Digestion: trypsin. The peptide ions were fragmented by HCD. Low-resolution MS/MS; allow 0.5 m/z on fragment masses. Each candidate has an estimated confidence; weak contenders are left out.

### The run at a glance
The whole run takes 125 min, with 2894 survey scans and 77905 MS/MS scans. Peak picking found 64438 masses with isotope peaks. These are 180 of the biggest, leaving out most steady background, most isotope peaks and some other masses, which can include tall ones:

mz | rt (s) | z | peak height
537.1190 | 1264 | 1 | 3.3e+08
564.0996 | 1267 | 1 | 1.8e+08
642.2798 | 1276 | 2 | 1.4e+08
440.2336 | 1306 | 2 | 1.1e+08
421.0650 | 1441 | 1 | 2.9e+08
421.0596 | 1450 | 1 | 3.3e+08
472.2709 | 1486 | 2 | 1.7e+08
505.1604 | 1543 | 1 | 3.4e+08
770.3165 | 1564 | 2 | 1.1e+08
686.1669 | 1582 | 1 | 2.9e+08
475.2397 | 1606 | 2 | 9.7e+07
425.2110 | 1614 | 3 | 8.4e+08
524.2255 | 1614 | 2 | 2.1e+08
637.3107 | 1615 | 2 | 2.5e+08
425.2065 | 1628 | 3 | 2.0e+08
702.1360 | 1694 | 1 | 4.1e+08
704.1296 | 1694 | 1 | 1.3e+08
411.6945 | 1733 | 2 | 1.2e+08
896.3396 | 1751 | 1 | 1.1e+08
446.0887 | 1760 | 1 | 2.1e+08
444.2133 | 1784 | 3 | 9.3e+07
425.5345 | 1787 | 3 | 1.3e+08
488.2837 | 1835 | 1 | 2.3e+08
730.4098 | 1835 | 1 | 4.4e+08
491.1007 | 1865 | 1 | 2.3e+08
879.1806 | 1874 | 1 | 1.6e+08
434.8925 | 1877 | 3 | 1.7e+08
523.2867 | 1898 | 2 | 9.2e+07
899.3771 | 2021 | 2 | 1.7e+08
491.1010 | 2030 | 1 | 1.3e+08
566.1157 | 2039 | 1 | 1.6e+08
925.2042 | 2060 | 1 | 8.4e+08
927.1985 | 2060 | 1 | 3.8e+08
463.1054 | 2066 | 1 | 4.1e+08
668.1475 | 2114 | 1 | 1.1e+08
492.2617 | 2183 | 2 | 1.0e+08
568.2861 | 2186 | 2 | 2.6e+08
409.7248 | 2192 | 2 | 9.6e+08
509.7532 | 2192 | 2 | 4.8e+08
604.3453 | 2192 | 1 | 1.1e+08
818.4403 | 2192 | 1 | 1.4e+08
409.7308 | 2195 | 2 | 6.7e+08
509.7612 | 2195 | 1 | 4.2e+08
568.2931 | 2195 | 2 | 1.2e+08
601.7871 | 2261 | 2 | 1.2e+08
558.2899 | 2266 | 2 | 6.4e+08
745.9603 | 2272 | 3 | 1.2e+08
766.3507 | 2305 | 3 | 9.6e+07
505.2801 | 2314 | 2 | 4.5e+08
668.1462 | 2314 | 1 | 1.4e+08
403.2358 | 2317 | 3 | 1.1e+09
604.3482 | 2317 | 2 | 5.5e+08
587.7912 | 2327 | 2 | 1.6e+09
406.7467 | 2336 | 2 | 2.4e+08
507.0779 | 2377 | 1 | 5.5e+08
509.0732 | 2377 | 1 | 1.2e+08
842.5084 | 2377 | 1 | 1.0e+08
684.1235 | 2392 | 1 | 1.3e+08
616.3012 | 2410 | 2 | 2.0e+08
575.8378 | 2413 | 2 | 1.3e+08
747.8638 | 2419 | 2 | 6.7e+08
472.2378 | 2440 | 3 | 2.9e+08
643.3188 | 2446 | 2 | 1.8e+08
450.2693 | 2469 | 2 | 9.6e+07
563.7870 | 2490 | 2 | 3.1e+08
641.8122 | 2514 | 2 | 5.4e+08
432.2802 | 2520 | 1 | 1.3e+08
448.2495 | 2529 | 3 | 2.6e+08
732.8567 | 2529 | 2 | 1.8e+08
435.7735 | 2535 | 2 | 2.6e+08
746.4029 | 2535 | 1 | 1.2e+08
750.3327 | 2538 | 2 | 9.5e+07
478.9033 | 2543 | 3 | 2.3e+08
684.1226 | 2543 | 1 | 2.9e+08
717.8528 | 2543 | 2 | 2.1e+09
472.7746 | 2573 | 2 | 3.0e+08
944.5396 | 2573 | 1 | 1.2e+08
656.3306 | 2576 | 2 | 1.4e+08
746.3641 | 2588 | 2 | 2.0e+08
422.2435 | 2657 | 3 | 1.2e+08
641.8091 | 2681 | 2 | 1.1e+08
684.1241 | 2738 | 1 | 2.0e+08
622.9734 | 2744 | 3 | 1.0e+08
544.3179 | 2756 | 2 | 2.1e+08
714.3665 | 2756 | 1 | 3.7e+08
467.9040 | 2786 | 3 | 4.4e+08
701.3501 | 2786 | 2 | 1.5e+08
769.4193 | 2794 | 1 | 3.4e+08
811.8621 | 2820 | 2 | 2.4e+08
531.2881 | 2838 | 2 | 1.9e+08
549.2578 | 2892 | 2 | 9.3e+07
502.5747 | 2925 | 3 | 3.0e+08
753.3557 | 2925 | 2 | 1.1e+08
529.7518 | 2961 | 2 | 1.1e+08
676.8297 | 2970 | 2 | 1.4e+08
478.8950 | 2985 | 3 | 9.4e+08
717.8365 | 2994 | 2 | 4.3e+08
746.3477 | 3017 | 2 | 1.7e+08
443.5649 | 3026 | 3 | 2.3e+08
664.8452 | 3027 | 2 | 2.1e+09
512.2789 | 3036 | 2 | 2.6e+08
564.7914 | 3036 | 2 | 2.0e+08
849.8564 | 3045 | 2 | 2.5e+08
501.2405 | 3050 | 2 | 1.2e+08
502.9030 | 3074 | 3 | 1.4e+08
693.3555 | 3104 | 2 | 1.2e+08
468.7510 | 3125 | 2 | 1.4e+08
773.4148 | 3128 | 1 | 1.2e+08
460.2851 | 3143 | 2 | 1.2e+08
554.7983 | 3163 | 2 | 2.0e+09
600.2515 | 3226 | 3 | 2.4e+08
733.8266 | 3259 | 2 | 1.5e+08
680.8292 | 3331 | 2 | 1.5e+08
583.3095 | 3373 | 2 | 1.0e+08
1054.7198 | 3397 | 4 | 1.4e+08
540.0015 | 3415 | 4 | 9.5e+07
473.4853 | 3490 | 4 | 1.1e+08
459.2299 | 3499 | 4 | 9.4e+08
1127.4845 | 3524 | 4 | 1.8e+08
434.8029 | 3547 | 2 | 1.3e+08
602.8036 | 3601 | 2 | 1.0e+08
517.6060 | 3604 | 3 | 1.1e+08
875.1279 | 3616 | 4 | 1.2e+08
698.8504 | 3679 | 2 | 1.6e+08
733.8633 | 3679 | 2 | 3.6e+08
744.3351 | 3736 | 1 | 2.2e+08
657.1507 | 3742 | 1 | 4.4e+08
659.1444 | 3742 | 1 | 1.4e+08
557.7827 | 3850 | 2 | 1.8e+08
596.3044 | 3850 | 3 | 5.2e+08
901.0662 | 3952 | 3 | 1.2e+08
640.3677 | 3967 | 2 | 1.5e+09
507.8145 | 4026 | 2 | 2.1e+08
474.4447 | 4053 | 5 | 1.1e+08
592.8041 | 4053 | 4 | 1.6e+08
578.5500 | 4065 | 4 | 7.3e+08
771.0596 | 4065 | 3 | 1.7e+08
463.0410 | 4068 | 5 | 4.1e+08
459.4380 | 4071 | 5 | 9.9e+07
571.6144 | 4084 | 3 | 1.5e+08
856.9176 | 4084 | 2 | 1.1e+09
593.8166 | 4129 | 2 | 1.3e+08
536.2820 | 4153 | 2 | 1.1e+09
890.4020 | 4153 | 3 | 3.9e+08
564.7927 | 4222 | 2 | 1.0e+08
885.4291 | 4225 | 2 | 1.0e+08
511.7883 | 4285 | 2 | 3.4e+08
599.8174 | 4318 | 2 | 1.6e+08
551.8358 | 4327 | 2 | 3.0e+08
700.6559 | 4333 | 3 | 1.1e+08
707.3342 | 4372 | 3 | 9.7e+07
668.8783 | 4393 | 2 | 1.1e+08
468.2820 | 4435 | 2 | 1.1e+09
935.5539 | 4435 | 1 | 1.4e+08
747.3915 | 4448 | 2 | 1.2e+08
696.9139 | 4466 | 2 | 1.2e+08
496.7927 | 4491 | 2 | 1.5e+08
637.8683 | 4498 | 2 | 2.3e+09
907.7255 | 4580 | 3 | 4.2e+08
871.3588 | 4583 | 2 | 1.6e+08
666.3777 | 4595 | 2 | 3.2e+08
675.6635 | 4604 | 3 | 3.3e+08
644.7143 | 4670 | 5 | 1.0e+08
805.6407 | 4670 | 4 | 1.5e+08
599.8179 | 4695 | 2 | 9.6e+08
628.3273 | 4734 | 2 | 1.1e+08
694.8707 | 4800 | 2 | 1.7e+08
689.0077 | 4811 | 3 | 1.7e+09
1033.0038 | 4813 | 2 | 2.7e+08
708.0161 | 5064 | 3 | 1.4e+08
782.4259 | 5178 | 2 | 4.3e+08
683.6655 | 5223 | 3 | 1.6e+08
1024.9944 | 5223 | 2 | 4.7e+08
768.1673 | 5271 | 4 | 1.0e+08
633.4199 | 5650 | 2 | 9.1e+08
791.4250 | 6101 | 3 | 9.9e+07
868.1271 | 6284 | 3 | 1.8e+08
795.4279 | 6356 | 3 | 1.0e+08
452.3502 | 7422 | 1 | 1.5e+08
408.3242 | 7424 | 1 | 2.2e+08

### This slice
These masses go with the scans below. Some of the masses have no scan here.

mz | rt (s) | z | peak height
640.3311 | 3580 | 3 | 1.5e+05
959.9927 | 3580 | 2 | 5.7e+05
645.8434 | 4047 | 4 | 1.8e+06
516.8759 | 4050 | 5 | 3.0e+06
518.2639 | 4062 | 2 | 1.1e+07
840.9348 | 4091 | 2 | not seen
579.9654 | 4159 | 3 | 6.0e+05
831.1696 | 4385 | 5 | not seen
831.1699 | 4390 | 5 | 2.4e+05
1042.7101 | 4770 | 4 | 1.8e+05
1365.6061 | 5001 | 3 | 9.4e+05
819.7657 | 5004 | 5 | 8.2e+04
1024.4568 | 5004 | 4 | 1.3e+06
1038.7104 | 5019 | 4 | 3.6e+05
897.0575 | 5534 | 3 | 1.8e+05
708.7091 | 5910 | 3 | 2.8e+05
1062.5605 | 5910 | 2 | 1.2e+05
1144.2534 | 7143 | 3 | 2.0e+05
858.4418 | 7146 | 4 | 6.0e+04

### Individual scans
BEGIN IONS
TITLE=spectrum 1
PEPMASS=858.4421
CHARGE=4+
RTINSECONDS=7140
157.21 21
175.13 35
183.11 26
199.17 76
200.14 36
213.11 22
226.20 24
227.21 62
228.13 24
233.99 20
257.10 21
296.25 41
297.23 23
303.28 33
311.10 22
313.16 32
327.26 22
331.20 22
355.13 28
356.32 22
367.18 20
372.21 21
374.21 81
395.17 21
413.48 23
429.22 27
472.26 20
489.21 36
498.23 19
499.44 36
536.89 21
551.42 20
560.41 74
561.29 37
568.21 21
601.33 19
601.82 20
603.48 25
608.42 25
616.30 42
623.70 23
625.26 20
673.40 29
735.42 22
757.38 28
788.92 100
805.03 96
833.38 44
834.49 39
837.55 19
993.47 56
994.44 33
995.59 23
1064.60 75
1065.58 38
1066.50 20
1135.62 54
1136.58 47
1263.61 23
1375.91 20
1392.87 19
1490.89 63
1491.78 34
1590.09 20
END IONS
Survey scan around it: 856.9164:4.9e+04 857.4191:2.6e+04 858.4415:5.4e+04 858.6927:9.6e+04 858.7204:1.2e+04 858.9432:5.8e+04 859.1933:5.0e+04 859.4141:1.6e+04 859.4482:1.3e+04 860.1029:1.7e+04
Assignment: LISVFSSPQELGASLAQLVVQQAAC(+57.02)C(+57.02)LADAGAR - near certain, 99%
Marked peaks: 175.13 (y1); 303.28 (y3); 374.21 (y4); 489.21 (y5); 673.40 (y7); 833.38 (y8); 993.47 (y9); 1064.60 (y10); 1135.62 (y11); 1263.61 (y12); 1490.89 (y14); 1392.87 (y27^2+); 227.21 (b2); 413.48 (b4); 157.21 (y1-H2O); 472.26 (y5-NH3); 296.25 (b3-H2O); 199.17 (a2); 560.41 (y6 or b5); 994.44 (y9 isotope); 1065.58 (y10 isotope); 1136.58 (y11 isotope); 1491.78 (y14 isotope)

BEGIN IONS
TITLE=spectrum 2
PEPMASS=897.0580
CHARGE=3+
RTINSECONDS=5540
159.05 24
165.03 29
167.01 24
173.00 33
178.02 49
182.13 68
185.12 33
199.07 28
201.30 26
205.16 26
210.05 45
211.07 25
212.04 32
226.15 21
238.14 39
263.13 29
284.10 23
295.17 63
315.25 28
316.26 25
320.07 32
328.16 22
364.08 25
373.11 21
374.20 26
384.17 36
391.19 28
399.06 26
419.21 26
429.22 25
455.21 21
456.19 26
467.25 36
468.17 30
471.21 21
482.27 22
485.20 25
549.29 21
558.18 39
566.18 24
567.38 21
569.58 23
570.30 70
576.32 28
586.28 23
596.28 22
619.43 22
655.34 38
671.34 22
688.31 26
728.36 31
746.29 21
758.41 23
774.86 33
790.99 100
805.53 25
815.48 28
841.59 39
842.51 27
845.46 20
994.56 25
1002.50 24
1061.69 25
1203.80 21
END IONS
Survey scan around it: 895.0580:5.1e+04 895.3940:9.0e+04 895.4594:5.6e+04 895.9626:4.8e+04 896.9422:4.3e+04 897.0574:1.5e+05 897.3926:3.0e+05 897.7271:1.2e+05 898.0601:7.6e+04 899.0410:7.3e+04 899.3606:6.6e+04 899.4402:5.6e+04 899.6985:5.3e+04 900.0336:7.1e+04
Assignment: ADPSAQTGIC(+57.02)MAVEGDNC(+57.02)VFDGVIY - very likely, 90%
Marked peaks: 182.13 (y1); 295.17 (y2); 566.18 (y5); 284.10 (b3); 570.30 (b6); 671.34 (b7); 728.36 (b8); 841.59 (b9); 159.05 (a2); 842.51 (b9 isotope)

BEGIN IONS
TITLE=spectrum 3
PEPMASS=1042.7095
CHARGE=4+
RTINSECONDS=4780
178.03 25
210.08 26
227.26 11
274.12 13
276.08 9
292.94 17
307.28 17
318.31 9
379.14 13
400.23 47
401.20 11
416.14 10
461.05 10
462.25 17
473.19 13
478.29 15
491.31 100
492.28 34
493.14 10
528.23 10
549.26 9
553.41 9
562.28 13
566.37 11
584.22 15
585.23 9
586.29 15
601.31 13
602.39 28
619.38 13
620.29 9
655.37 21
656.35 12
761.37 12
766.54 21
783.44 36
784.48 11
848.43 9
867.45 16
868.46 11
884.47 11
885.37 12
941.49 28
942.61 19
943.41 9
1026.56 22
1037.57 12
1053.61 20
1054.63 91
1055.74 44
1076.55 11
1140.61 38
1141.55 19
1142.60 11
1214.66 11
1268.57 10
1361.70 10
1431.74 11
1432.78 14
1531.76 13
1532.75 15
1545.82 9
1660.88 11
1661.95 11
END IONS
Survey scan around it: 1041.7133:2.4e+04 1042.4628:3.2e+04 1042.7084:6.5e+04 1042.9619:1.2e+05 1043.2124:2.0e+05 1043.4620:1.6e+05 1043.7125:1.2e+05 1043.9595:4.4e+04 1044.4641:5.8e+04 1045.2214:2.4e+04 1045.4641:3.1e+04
Assignment: (+57.02)-RADPSAQTGIC(+57.02)M(+15.99)AVEGDNC(+57.02)VFDGVIYQSGETFQPSC(+57.02)K - likely, 75%; else something else - long shot, 25%
Marked peaks: 307.28 (y2); 491.31 (y4); 619.38 (y5); 867.45 (y7); 1053.61 (y9); 1140.61 (y10); 1268.57 (y11); 1431.74 (y12); 400.23 (b3); 584.22 (b5); 292.94 (b5^2+); 655.37 (b6); 783.44 (b7); 884.47 (b8); 941.49 (b9); 1054.63 (b10); 1214.66 (b11); 1361.70 (b12); 1432.78 (b13); 1531.76 (b14); 1660.88 (b15); 473.19 (y4-H2O); 601.31 (y5-H2O); 602.39 (y5-NH3); 566.37 (b5-H2O); 1037.57 (b10-NH3); 1026.56 (a10); 766.54 (b14^2+ or y6); 401.20 (b3 isotope); 492.28 (y4 isotope); 784.48 (b7 isotope); 942.61 (b9 isotope); 1055.74 (b10 isotope); 1141.55 (y10 isotope); 1532.75 (b14 isotope); 1661.95 (b15 isotope)

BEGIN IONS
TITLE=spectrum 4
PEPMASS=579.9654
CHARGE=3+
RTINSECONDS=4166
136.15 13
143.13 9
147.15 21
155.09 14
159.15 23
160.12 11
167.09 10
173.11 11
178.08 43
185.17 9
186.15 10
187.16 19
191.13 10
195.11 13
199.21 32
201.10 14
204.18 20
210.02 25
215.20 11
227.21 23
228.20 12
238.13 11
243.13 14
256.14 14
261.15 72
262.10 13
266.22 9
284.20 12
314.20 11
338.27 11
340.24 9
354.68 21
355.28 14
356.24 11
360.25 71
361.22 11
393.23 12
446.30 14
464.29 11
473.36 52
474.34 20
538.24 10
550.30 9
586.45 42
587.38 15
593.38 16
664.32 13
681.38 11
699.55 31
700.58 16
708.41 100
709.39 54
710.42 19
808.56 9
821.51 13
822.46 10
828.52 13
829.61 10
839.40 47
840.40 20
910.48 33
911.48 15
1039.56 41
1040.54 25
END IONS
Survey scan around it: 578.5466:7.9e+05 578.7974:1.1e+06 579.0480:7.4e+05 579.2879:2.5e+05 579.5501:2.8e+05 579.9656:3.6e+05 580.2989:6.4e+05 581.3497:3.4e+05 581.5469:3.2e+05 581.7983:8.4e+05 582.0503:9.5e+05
Assignment: (+57.02)-TPHAEDMAELIIVGGK - likely, 80%; else TPH(+57.02)AEDMAELIIVGGK - long shot, 5%; else something else - long shot, 15%
The site of the modification is ambiguous.
Marked peaks, taking the likeliest candidate: 147.15 (y1); 204.18 (y2); 261.15 (y3); 360.25 (y4); 473.36 (y5); 586.45 (y6); 699.55 (y7); 828.52 (y8); 159.15 (b1); 256.14 (b2); 393.23 (b3); 464.29 (b4); 593.38 (b5); 708.41 (b6); 354.68 (b6^2+); 839.40 (b7); 910.48 (b8); 1039.56 (b9); 186.15 (y2-H2O); 187.16 (y2-NH3); 446.30 (b4-H2O); 361.22 (y4 isotope); 474.34 (y5 isotope); 587.38 (y6 isotope); 700.58 (y7 isotope); 709.39 (b6 isotope); 840.40 (b7 isotope); 911.48 (b8 isotope); 1040.54 (b9 isotope)

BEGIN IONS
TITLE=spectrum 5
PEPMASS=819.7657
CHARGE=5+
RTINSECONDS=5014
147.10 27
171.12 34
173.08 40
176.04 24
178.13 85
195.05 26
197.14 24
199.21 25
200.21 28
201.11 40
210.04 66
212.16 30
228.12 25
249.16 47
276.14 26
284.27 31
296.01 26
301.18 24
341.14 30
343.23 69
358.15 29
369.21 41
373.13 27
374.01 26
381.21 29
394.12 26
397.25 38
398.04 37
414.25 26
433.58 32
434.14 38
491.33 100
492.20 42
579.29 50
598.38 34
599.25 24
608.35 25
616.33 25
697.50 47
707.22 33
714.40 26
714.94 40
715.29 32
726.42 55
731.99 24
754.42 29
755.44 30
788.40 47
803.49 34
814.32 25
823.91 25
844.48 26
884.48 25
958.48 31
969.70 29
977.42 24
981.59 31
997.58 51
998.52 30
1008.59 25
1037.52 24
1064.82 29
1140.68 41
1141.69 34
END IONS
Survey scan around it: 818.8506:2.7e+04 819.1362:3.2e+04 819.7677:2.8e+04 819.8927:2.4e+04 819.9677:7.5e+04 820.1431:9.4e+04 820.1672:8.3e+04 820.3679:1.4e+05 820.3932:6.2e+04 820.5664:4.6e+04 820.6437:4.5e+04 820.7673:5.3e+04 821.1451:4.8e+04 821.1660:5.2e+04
Assignment: RADPSAQTGIC(+57.02)MAVEGDNC(+57.02)VFDGVIYQSGETFQPSC(+57.02)K - very likely, 90%
Marked peaks: 147.10 (y1); 394.12 (y3); 491.33 (y4); 228.12 (b2); 343.23 (b3); 598.38 (b6); 726.42 (b7); 414.25 (b8^2+); 884.48 (b9); 997.58 (b10); 579.29 (b11^2+); 1008.59 (b19-H2O^2+); 200.21 (a2); 1140.68 (b21^2+ or y10); 492.20 (y4 isotope); 998.52 (b10 isotope)

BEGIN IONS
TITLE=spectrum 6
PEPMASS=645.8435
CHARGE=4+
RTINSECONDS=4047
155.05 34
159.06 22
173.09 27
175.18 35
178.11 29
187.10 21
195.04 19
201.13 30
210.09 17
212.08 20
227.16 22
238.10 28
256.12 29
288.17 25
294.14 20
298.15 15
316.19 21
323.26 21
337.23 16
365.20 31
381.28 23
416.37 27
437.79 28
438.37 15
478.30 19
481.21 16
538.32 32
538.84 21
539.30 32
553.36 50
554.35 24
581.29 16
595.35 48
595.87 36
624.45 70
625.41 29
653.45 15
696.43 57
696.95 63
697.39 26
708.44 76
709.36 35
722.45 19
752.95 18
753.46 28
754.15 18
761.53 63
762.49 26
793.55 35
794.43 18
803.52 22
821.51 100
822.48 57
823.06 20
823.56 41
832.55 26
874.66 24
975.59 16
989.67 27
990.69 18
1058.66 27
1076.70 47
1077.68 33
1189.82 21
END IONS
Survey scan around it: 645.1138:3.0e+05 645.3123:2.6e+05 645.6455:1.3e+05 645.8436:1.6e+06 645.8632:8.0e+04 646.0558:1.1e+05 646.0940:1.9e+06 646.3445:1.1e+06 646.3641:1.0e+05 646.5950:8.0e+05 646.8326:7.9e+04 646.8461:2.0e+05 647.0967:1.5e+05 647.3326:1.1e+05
Assignment: AVGHLDDLPGTLSDLSDLHAHKLR - near certain, 99%
Marked peaks: 175.18 (y1); 416.37 (y3); 553.36 (y4); 624.45 (y5); 761.53 (y6); 381.28 (y6^2+); 874.66 (y7); 989.67 (y8); 1076.70 (y9); 1189.82 (y10); 365.20 (b4); 478.30 (b5); 708.44 (b7); 821.51 (b8); 975.59 (b10); 595.35 (b12^2+); 823.06 (y15-H2O^2+); 337.23 (a4); 288.17 (y2 or b6-H2O^2+); 538.84 (b11^2+ or y9^2+); 696.43 (y12^2+ or b14^2+); 752.95 (y13^2+ or b15^2+); 803.52 (y14^2+ or b8-H2O); 1058.66 (y9-H2O or b11-H2O); 554.35 (y4 isotope); 625.41 (y5 isotope); 709.36 (b7 isotope); 762.49 (y6 isotope); 822.48 (b8 isotope); 990.69 (y8 isotope); 1077.68 (y9 isotope)

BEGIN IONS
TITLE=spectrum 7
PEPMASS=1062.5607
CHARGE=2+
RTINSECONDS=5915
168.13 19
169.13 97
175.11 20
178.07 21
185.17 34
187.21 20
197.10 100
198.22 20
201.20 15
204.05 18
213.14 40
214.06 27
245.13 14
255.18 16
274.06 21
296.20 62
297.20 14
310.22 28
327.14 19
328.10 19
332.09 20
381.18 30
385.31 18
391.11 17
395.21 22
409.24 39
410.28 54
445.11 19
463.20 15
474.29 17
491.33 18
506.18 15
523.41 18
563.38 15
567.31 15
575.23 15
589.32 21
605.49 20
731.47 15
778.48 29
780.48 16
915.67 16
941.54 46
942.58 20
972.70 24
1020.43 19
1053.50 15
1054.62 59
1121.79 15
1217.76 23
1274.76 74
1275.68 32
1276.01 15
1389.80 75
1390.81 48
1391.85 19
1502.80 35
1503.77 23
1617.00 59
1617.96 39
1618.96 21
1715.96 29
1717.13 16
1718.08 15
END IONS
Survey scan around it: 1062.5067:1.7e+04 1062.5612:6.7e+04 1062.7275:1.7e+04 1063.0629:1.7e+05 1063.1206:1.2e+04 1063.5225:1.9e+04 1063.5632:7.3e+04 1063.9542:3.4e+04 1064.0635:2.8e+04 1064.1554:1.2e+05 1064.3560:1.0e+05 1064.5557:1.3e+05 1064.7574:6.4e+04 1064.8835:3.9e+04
Assignment: VLPVVNIDGYIYTWTTNR - near certain, 99%
Marked peaks: 175.11 (y1); 491.33 (y4); 778.48 (y6); 941.54 (y7); 1054.62 (y8); 1217.76 (y9); 1274.76 (y10); 1389.80 (y11); 1502.80 (y12); 1617.00 (y13); 1715.96 (y14); 213.14 (b2); 310.22 (b3); 409.24 (b4); 474.29 (y4-NH3); 605.49 (b6-NH3); 185.17 (a2); 942.58 (y7 isotope); 1275.68 (y10 isotope); 1390.81 (y11 isotope); 1503.77 (y12 isotope); 1617.96 (y13 isotope); 1717.13 (y14 isotope)

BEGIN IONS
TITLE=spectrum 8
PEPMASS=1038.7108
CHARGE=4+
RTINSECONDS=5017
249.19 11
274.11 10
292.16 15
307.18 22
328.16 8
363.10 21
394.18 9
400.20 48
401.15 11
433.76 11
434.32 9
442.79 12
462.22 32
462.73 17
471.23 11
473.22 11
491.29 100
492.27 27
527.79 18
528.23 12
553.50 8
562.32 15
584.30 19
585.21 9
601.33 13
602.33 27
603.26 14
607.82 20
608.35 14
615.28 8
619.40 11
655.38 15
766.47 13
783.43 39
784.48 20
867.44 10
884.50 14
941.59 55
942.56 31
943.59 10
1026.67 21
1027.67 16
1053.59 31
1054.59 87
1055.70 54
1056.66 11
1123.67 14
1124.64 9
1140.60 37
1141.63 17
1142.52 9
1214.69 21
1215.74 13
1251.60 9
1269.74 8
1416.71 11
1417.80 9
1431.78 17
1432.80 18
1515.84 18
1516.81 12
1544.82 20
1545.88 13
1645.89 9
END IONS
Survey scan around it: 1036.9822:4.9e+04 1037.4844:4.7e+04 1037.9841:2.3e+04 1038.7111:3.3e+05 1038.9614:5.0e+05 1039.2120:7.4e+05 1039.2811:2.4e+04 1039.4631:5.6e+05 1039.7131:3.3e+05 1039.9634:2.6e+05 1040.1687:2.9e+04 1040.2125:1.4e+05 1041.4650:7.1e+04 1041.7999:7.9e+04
Against scan 5, this peptide measures about 57.02 Da heavier. Shared peaks include that scan's y3 and y4. Shifted by that mass, divided by the ion's charge: that scan's b3 to 400.20, b6 to 655.38, b7 to 783.43, b8^2+ to 442.79, b9 to 941.59.
Assignment: (+57.02)-RADPSAQTGIC(+57.02)MAVEGDNC(+57.02)VFDGVIYQSGETFQPSC(+57.02)K - likely, 75%; else something else - long shot, 25%
Marked peaks: 307.18 (y2); 394.18 (y3); 491.29 (y4); 619.40 (y5); 766.47 (y6); 867.44 (y7); 1053.59 (y9); 1140.60 (y10); 1431.78 (y12); 1544.82 (y13); 400.20 (b3); 249.19 (b4^2+); 584.30 (b5); 655.38 (b6); 328.16 (b6^2+); 783.43 (b7); 884.50 (b8); 442.79 (b8^2+); 941.59 (b9); 471.23 (b9^2+); 1054.59 (b10); 1214.69 (b11); 607.82 (b11^2+); 1416.71 (b13); 1515.84 (b14); 601.33 (y5-H2O); 602.33 (y5-NH3); 1251.60 (y11-NH3); 1026.67 (a10); 401.15 (b3 isotope); 492.27 (y4 isotope); 585.21 (b5 isotope); 603.26 (y5-NH3 isotope); 784.48 (b7 isotope); 942.56 (b9 isotope); 1055.70 (b10 isotope); 1141.63 (y10 isotope); 1215.74 (b11 isotope); 1417.80 (b13 isotope); 1432.80 (y12 isotope); 1516.81 (b14 isotope); 1545.88 (y13 isotope)

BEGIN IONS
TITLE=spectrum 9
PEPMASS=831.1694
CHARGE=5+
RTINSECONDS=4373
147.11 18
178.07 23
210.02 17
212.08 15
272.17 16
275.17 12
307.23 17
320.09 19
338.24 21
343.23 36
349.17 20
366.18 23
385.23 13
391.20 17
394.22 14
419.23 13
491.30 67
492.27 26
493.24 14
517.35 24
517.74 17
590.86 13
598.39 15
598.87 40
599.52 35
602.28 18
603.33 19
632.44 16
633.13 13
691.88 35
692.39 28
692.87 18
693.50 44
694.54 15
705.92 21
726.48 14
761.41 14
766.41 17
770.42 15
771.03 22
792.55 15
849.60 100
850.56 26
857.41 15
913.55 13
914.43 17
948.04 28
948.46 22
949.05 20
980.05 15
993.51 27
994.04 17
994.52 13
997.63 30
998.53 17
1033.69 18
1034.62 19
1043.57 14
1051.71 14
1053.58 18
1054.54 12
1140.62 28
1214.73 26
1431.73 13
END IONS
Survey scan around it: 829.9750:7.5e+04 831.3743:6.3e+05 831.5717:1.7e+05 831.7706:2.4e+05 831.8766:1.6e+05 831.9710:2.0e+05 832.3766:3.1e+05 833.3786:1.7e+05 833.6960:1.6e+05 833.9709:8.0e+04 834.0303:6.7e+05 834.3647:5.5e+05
Assignment: unassigned

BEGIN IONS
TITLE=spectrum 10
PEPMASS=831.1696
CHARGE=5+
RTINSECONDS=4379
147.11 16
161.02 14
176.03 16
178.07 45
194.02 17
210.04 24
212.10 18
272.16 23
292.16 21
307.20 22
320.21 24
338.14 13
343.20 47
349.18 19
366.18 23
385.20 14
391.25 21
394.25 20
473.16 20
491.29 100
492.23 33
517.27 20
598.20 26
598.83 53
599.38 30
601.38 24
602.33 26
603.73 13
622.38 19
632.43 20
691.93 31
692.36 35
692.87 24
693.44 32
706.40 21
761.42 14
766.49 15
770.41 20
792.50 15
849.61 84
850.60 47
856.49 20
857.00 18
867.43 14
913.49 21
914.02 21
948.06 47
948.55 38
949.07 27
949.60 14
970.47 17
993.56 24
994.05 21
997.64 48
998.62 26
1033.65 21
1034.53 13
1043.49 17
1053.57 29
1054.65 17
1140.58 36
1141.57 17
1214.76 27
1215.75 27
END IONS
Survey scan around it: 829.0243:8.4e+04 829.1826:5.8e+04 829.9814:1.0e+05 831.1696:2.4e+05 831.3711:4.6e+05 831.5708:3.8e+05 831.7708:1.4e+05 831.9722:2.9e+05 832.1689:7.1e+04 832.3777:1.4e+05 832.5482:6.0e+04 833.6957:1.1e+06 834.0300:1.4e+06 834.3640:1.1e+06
Assignment: RADPSAQTGIC(+57.02)MAVE(+57.02)GDNC(+57.02)VFDGVIYQSGETFQPSC(+57.02)K - long shot, 10%; else RADPSAQTGIC(+57.02)M(+57.02)AVEGDNC(+57.02)VFDGVIYQSGETFQPSC(+57.02)K - long shot, 5%; else RADPSAQTGIC(+57.02)MAVEGDNC(+57.02)VFD(+57.02)GVIYQSGETFQPSC(+57.02)K - long shot, 5%; else RADPSAQTGIC(+57.02)MAVEGD(+57.02)NC(+57.02)VFDGVIYQSGETFQPSC(+57.02)K - long shot, 5%; else something else - likely, 75%
The site of the modification is ambiguous.
Marked peaks, taking the likeliest candidate: 147.11 (y1); 307.20 (y2); 394.25 (y3); 491.29 (y4); 766.49 (y6); 867.43 (y7); 1053.57 (y9); 1140.58 (y10); 343.20 (b3); 997.64 (b10); 601.38 (y5-H2O); 602.33 (y5-NH3); 856.49 (a9); 492.23 (y4 isotope); 998.62 (b10 isotope); 1054.65 (y9 isotope); 1141.57 (y10 isotope)

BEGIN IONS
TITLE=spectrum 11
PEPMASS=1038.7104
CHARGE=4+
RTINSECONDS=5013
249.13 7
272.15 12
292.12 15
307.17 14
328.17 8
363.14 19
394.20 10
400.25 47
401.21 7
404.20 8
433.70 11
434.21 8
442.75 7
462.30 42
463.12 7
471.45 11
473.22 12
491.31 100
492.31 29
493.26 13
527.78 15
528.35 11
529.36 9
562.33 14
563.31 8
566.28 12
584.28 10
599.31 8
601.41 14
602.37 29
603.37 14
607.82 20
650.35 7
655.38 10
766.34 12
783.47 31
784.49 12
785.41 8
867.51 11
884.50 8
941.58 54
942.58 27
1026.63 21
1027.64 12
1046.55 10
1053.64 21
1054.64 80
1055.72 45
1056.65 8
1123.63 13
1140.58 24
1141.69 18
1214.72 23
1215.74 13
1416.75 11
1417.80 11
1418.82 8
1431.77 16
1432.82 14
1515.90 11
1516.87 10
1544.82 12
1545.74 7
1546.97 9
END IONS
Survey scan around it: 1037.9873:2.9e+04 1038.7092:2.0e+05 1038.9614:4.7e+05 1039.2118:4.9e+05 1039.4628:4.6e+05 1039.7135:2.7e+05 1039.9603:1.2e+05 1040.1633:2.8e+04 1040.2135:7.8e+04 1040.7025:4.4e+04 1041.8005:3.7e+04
Against scan 5, this peptide measures about 57.02 Da heavier. The peaks in common include that scan's y3 and y4. Shifted by that mass, divided by the ion's charge: that scan's b3 to 400.25, b6 to 655.38, b7 to 783.47, b8^2+ to 442.75, b9 to 941.58.
Assignment: (+57.02)-RADPSAQTGIC(+57.02)MAVEGDNC(+57.02)VFDGVIYQSGETFQPSC(+57.02)K - likely, 75%; else something else - long shot, 25%
Marked peaks: 307.17 (y2); 394.20 (y3); 491.31 (y4); 766.34 (y6); 867.51 (y7); 1053.64 (y9); 1140.58 (y10); 1431.77 (y12); 1544.82 (y13); 400.25 (b3); 249.13 (b4^2+); 584.28 (b5); 655.38 (b6); 328.17 (b6^2+); 783.47 (b7); 884.50 (b8); 442.75 (b8^2+); 941.58 (b9); 471.45 (b9^2+); 1054.64 (b10); 1214.72 (b11); 607.82 (b11^2+); 1416.75 (b13); 1515.90 (b14); 601.41 (y5-H2O); 602.37 (y5-NH3); 566.28 (b5-H2O); 462.30 (b9-H2O^2+); 1026.63 (a10); 401.21 (b3 isotope); 492.31 (y4 isotope); 603.37 (y5-NH3 isotope); 784.49 (b7 isotope); 942.58 (b9 isotope); 1055.72 (b10 isotope); 1141.69 (y10 isotope); 1215.74 (b11 isotope); 1417.80 (b13 isotope); 1432.82 (y12 isotope); 1516.87 (b14 isotope); 1545.74 (y13 isotope)

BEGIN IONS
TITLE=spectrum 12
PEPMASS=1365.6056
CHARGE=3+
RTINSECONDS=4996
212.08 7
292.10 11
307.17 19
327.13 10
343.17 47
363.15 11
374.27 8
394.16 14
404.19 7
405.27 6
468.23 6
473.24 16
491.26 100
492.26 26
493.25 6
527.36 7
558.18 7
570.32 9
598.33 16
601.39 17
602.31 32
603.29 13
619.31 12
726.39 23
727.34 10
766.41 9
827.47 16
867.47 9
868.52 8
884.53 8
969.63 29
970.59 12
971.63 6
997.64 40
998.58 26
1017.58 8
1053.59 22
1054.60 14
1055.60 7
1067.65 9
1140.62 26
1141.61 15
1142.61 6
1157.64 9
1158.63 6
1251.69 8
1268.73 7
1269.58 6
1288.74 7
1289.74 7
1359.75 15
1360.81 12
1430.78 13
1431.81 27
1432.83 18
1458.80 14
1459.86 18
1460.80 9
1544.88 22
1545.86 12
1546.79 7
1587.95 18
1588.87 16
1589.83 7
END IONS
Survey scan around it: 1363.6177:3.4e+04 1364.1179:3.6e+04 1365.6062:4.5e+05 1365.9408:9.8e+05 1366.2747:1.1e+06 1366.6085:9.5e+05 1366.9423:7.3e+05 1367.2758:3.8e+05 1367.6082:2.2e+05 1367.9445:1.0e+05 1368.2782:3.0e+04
Same neutral mass as scan 5, at another charge and at about the same time. The peaks in common include that scan's b3, b6, b7, b9, b10, y3 and y4.
Assignment: RADPSAQTGIC(+57.02)MAVEGDNC(+57.02)VFDGVIYQSGETFQPSC(+57.02)K - near certain, 99%
Marked peaks: 307.17 (y2); 394.16 (y3); 491.26 (y4); 619.31 (y5); 766.41 (y6); 867.47 (y7); 1053.59 (y9); 1268.73 (y11); 1431.81 (y12); 1544.88 (y13); 343.17 (b3); 527.36 (b5); 598.33 (b6); 726.39 (b7); 827.47 (b8); 884.53 (b9); 997.64 (b10); 1157.64 (b11); 1288.74 (b12); 1458.80 (b14); 1587.95 (b15); 1017.58 (b19^2+); 473.24 (y4-H2O); 601.39 (y5-H2O); 602.31 (y5-NH3); 1251.69 (y11-NH3); 969.63 (a10); 1430.78 (a14); 1140.62 (y10 or b21^2+); 492.26 (y4 isotope); 603.29 (y5-NH3 isotope); 727.34 (b7 isotope); 998.58 (b10 isotope); 1054.60 (y9 isotope); 1158.63 (b11 isotope); 1269.58 (y11 isotope); 1289.74 (b12 isotope); 1432.83 (y12 isotope); 1545.86 (y13 isotope); 1588.87 (b15 isotope)

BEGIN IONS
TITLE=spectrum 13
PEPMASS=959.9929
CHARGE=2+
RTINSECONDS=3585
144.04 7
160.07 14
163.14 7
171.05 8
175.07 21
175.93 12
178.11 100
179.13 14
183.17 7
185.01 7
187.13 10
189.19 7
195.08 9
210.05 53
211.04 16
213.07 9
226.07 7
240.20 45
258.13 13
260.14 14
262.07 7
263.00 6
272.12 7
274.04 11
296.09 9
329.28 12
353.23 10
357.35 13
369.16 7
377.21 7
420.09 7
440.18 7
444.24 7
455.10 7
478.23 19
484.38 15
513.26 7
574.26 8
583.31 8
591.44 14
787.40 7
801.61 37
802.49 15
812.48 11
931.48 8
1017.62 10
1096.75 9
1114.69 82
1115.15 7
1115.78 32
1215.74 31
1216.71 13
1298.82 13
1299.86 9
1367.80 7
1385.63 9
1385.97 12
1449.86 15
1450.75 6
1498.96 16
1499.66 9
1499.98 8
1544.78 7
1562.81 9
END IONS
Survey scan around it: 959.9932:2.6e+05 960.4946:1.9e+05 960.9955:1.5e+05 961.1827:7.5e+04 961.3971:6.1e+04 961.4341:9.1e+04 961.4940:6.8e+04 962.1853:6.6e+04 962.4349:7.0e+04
Assignment: GTVVLSM(+15.99)TPSEPIITSDR - near certain, 99%
Marked peaks: 377.21 (y3); 478.23 (y4); 591.44 (y5); 801.61 (y7); 1017.62 (y9); 1114.69 (y10); 1215.74 (y11); 1449.86 (y13); 1562.81 (y14); 931.48 (y17^2+); 258.13 (b3); 357.35 (b4); 272.12 (y2-H2O); 1096.75 (y10-H2O); 1544.78 (y14-H2O); 240.20 (b3-H2O); 787.40 (b8-H2O); 329.28 (a4); 802.49 (y7 isotope); 1216.71 (y11 isotope); 1450.75 (y13 isotope)

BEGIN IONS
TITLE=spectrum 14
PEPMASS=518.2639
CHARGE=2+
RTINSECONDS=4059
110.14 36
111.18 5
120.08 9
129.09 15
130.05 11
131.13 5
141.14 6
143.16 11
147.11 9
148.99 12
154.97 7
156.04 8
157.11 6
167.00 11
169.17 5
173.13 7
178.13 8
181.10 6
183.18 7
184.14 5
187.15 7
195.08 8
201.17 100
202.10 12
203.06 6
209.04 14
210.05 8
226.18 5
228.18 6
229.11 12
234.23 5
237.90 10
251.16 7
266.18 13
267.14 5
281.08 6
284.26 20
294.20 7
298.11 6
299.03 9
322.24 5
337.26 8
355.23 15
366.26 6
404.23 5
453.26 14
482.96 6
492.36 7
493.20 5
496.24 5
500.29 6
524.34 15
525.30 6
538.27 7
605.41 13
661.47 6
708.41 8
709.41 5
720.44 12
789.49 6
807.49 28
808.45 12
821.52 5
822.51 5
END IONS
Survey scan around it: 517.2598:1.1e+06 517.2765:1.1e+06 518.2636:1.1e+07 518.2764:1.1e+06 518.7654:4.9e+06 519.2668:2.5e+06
Assignment: DLSDLHAHK - near certain, 99%
Marked peaks: 147.11 (y1); 284.26 (y2); 355.23 (y3); 492.36 (y4); 605.41 (y5); 720.44 (y6); 807.49 (y7); 404.23 (y7^2+); 229.11 (b2); 129.09 (y1-H2O); 266.18 (y2-H2O); 337.26 (y3-H2O); 789.49 (y7-H2O); 298.11 (b3-H2O); 201.17 (a2); 110.14 (H immonium); 808.45 (y7 isotope)

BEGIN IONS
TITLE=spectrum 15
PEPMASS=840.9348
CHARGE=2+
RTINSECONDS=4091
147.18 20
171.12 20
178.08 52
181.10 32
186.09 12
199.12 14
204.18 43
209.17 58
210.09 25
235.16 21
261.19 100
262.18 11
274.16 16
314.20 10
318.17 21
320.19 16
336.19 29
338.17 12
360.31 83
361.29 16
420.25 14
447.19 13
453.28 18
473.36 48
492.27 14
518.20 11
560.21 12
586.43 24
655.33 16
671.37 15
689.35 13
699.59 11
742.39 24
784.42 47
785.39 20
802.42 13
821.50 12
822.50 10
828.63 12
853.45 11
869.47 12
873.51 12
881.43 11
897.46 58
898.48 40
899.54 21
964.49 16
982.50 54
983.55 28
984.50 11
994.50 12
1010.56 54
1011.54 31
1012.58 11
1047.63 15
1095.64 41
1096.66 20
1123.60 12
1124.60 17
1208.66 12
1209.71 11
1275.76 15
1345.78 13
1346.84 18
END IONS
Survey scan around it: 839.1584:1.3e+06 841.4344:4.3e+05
Assignment: TPHAEDMAELIIVGGK - near certain, 99%
Marked peaks: 147.18 (y1); 204.18 (y2); 261.19 (y3); 360.31 (y4); 473.36 (y5); 586.43 (y6); 699.59 (y7); 828.63 (y8); 1345.78 (y13); 199.12 (b2); 336.19 (b3); 853.45 (b8); 982.50 (b9); 1095.64 (b10); 1208.66 (b11); 186.09 (y2-H2O); 181.10 (b2-H2O); 318.17 (b3-H2O); 518.20 (b5-H2O); 964.49 (b9-H2O); 171.12 (a2); 361.29 (y4 isotope); 983.55 (b9 isotope); 1096.66 (b10 isotope); 1209.71 (b11 isotope)

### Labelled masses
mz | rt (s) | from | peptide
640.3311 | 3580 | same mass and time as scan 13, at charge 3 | GTVVLSM(+15.99)TPSEPIITSDR
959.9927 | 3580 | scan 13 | GTVVLSM(+15.99)TPSEPIITSDR
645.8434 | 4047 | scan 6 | AVGHLDDLPGTLSDLSDLHAHKLR
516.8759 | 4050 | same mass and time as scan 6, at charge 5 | AVGHLDDLPGTLSDLSDLHAHKLR
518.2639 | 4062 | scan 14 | DLSDLHAHK
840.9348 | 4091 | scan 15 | TPHAEDMAELIIVGGK
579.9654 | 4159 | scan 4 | (+57.02)-TPHAEDMAELIIVGGK (site uncertain)
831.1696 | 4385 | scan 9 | not assigned
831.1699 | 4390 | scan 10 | RADPSAQTGIC(+57.02)MAVE(+57.02)GDNC(+57.02)VFDGVIYQSGETFQPSC(+57.02)K (only a guess)
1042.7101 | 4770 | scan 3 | (+57.02)-RADPSAQTGIC(+57.02)M(+15.99)AVEGDNC(+57.02)VFDGVIYQSGETFQPSC(+57.02)K (uncertain)
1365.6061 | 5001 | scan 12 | RADPSAQTGIC(+57.02)MAVEGDNC(+57.02)VFDGVIYQSGETFQPSC(+57.02)K
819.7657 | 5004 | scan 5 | RADPSAQTGIC(+57.02)MAVEGDNC(+57.02)VFDGVIYQSGETFQPSC(+57.02)K
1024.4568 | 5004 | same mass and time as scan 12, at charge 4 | RADPSAQTGIC(+57.02)MAVEGDNC(+57.02)VFDGVIYQSGETFQPSC(+57.02)K
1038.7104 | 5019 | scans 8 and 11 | (+57.02)-RADPSAQTGIC(+57.02)MAVEGDNC(+57.02)VFDGVIYQSGETFQPSC(+57.02)K (uncertain)
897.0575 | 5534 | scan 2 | ADPSAQTGIC(+57.02)MAVEGDNC(+57.02)VFDGVIY
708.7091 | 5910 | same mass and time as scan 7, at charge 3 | VLPVVNIDGYIYTWTTNR
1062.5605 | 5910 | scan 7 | VLPVVNIDGYIYTWTTNR
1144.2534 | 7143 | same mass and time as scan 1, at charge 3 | LISVFSSPQELGASLAQLVVQQAAC(+57.02)C(+57.02)LADAGAR
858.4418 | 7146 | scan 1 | LISVFSSPQELGASLAQLVVQQAAC(+57.02)C(+57.02)LADAGAR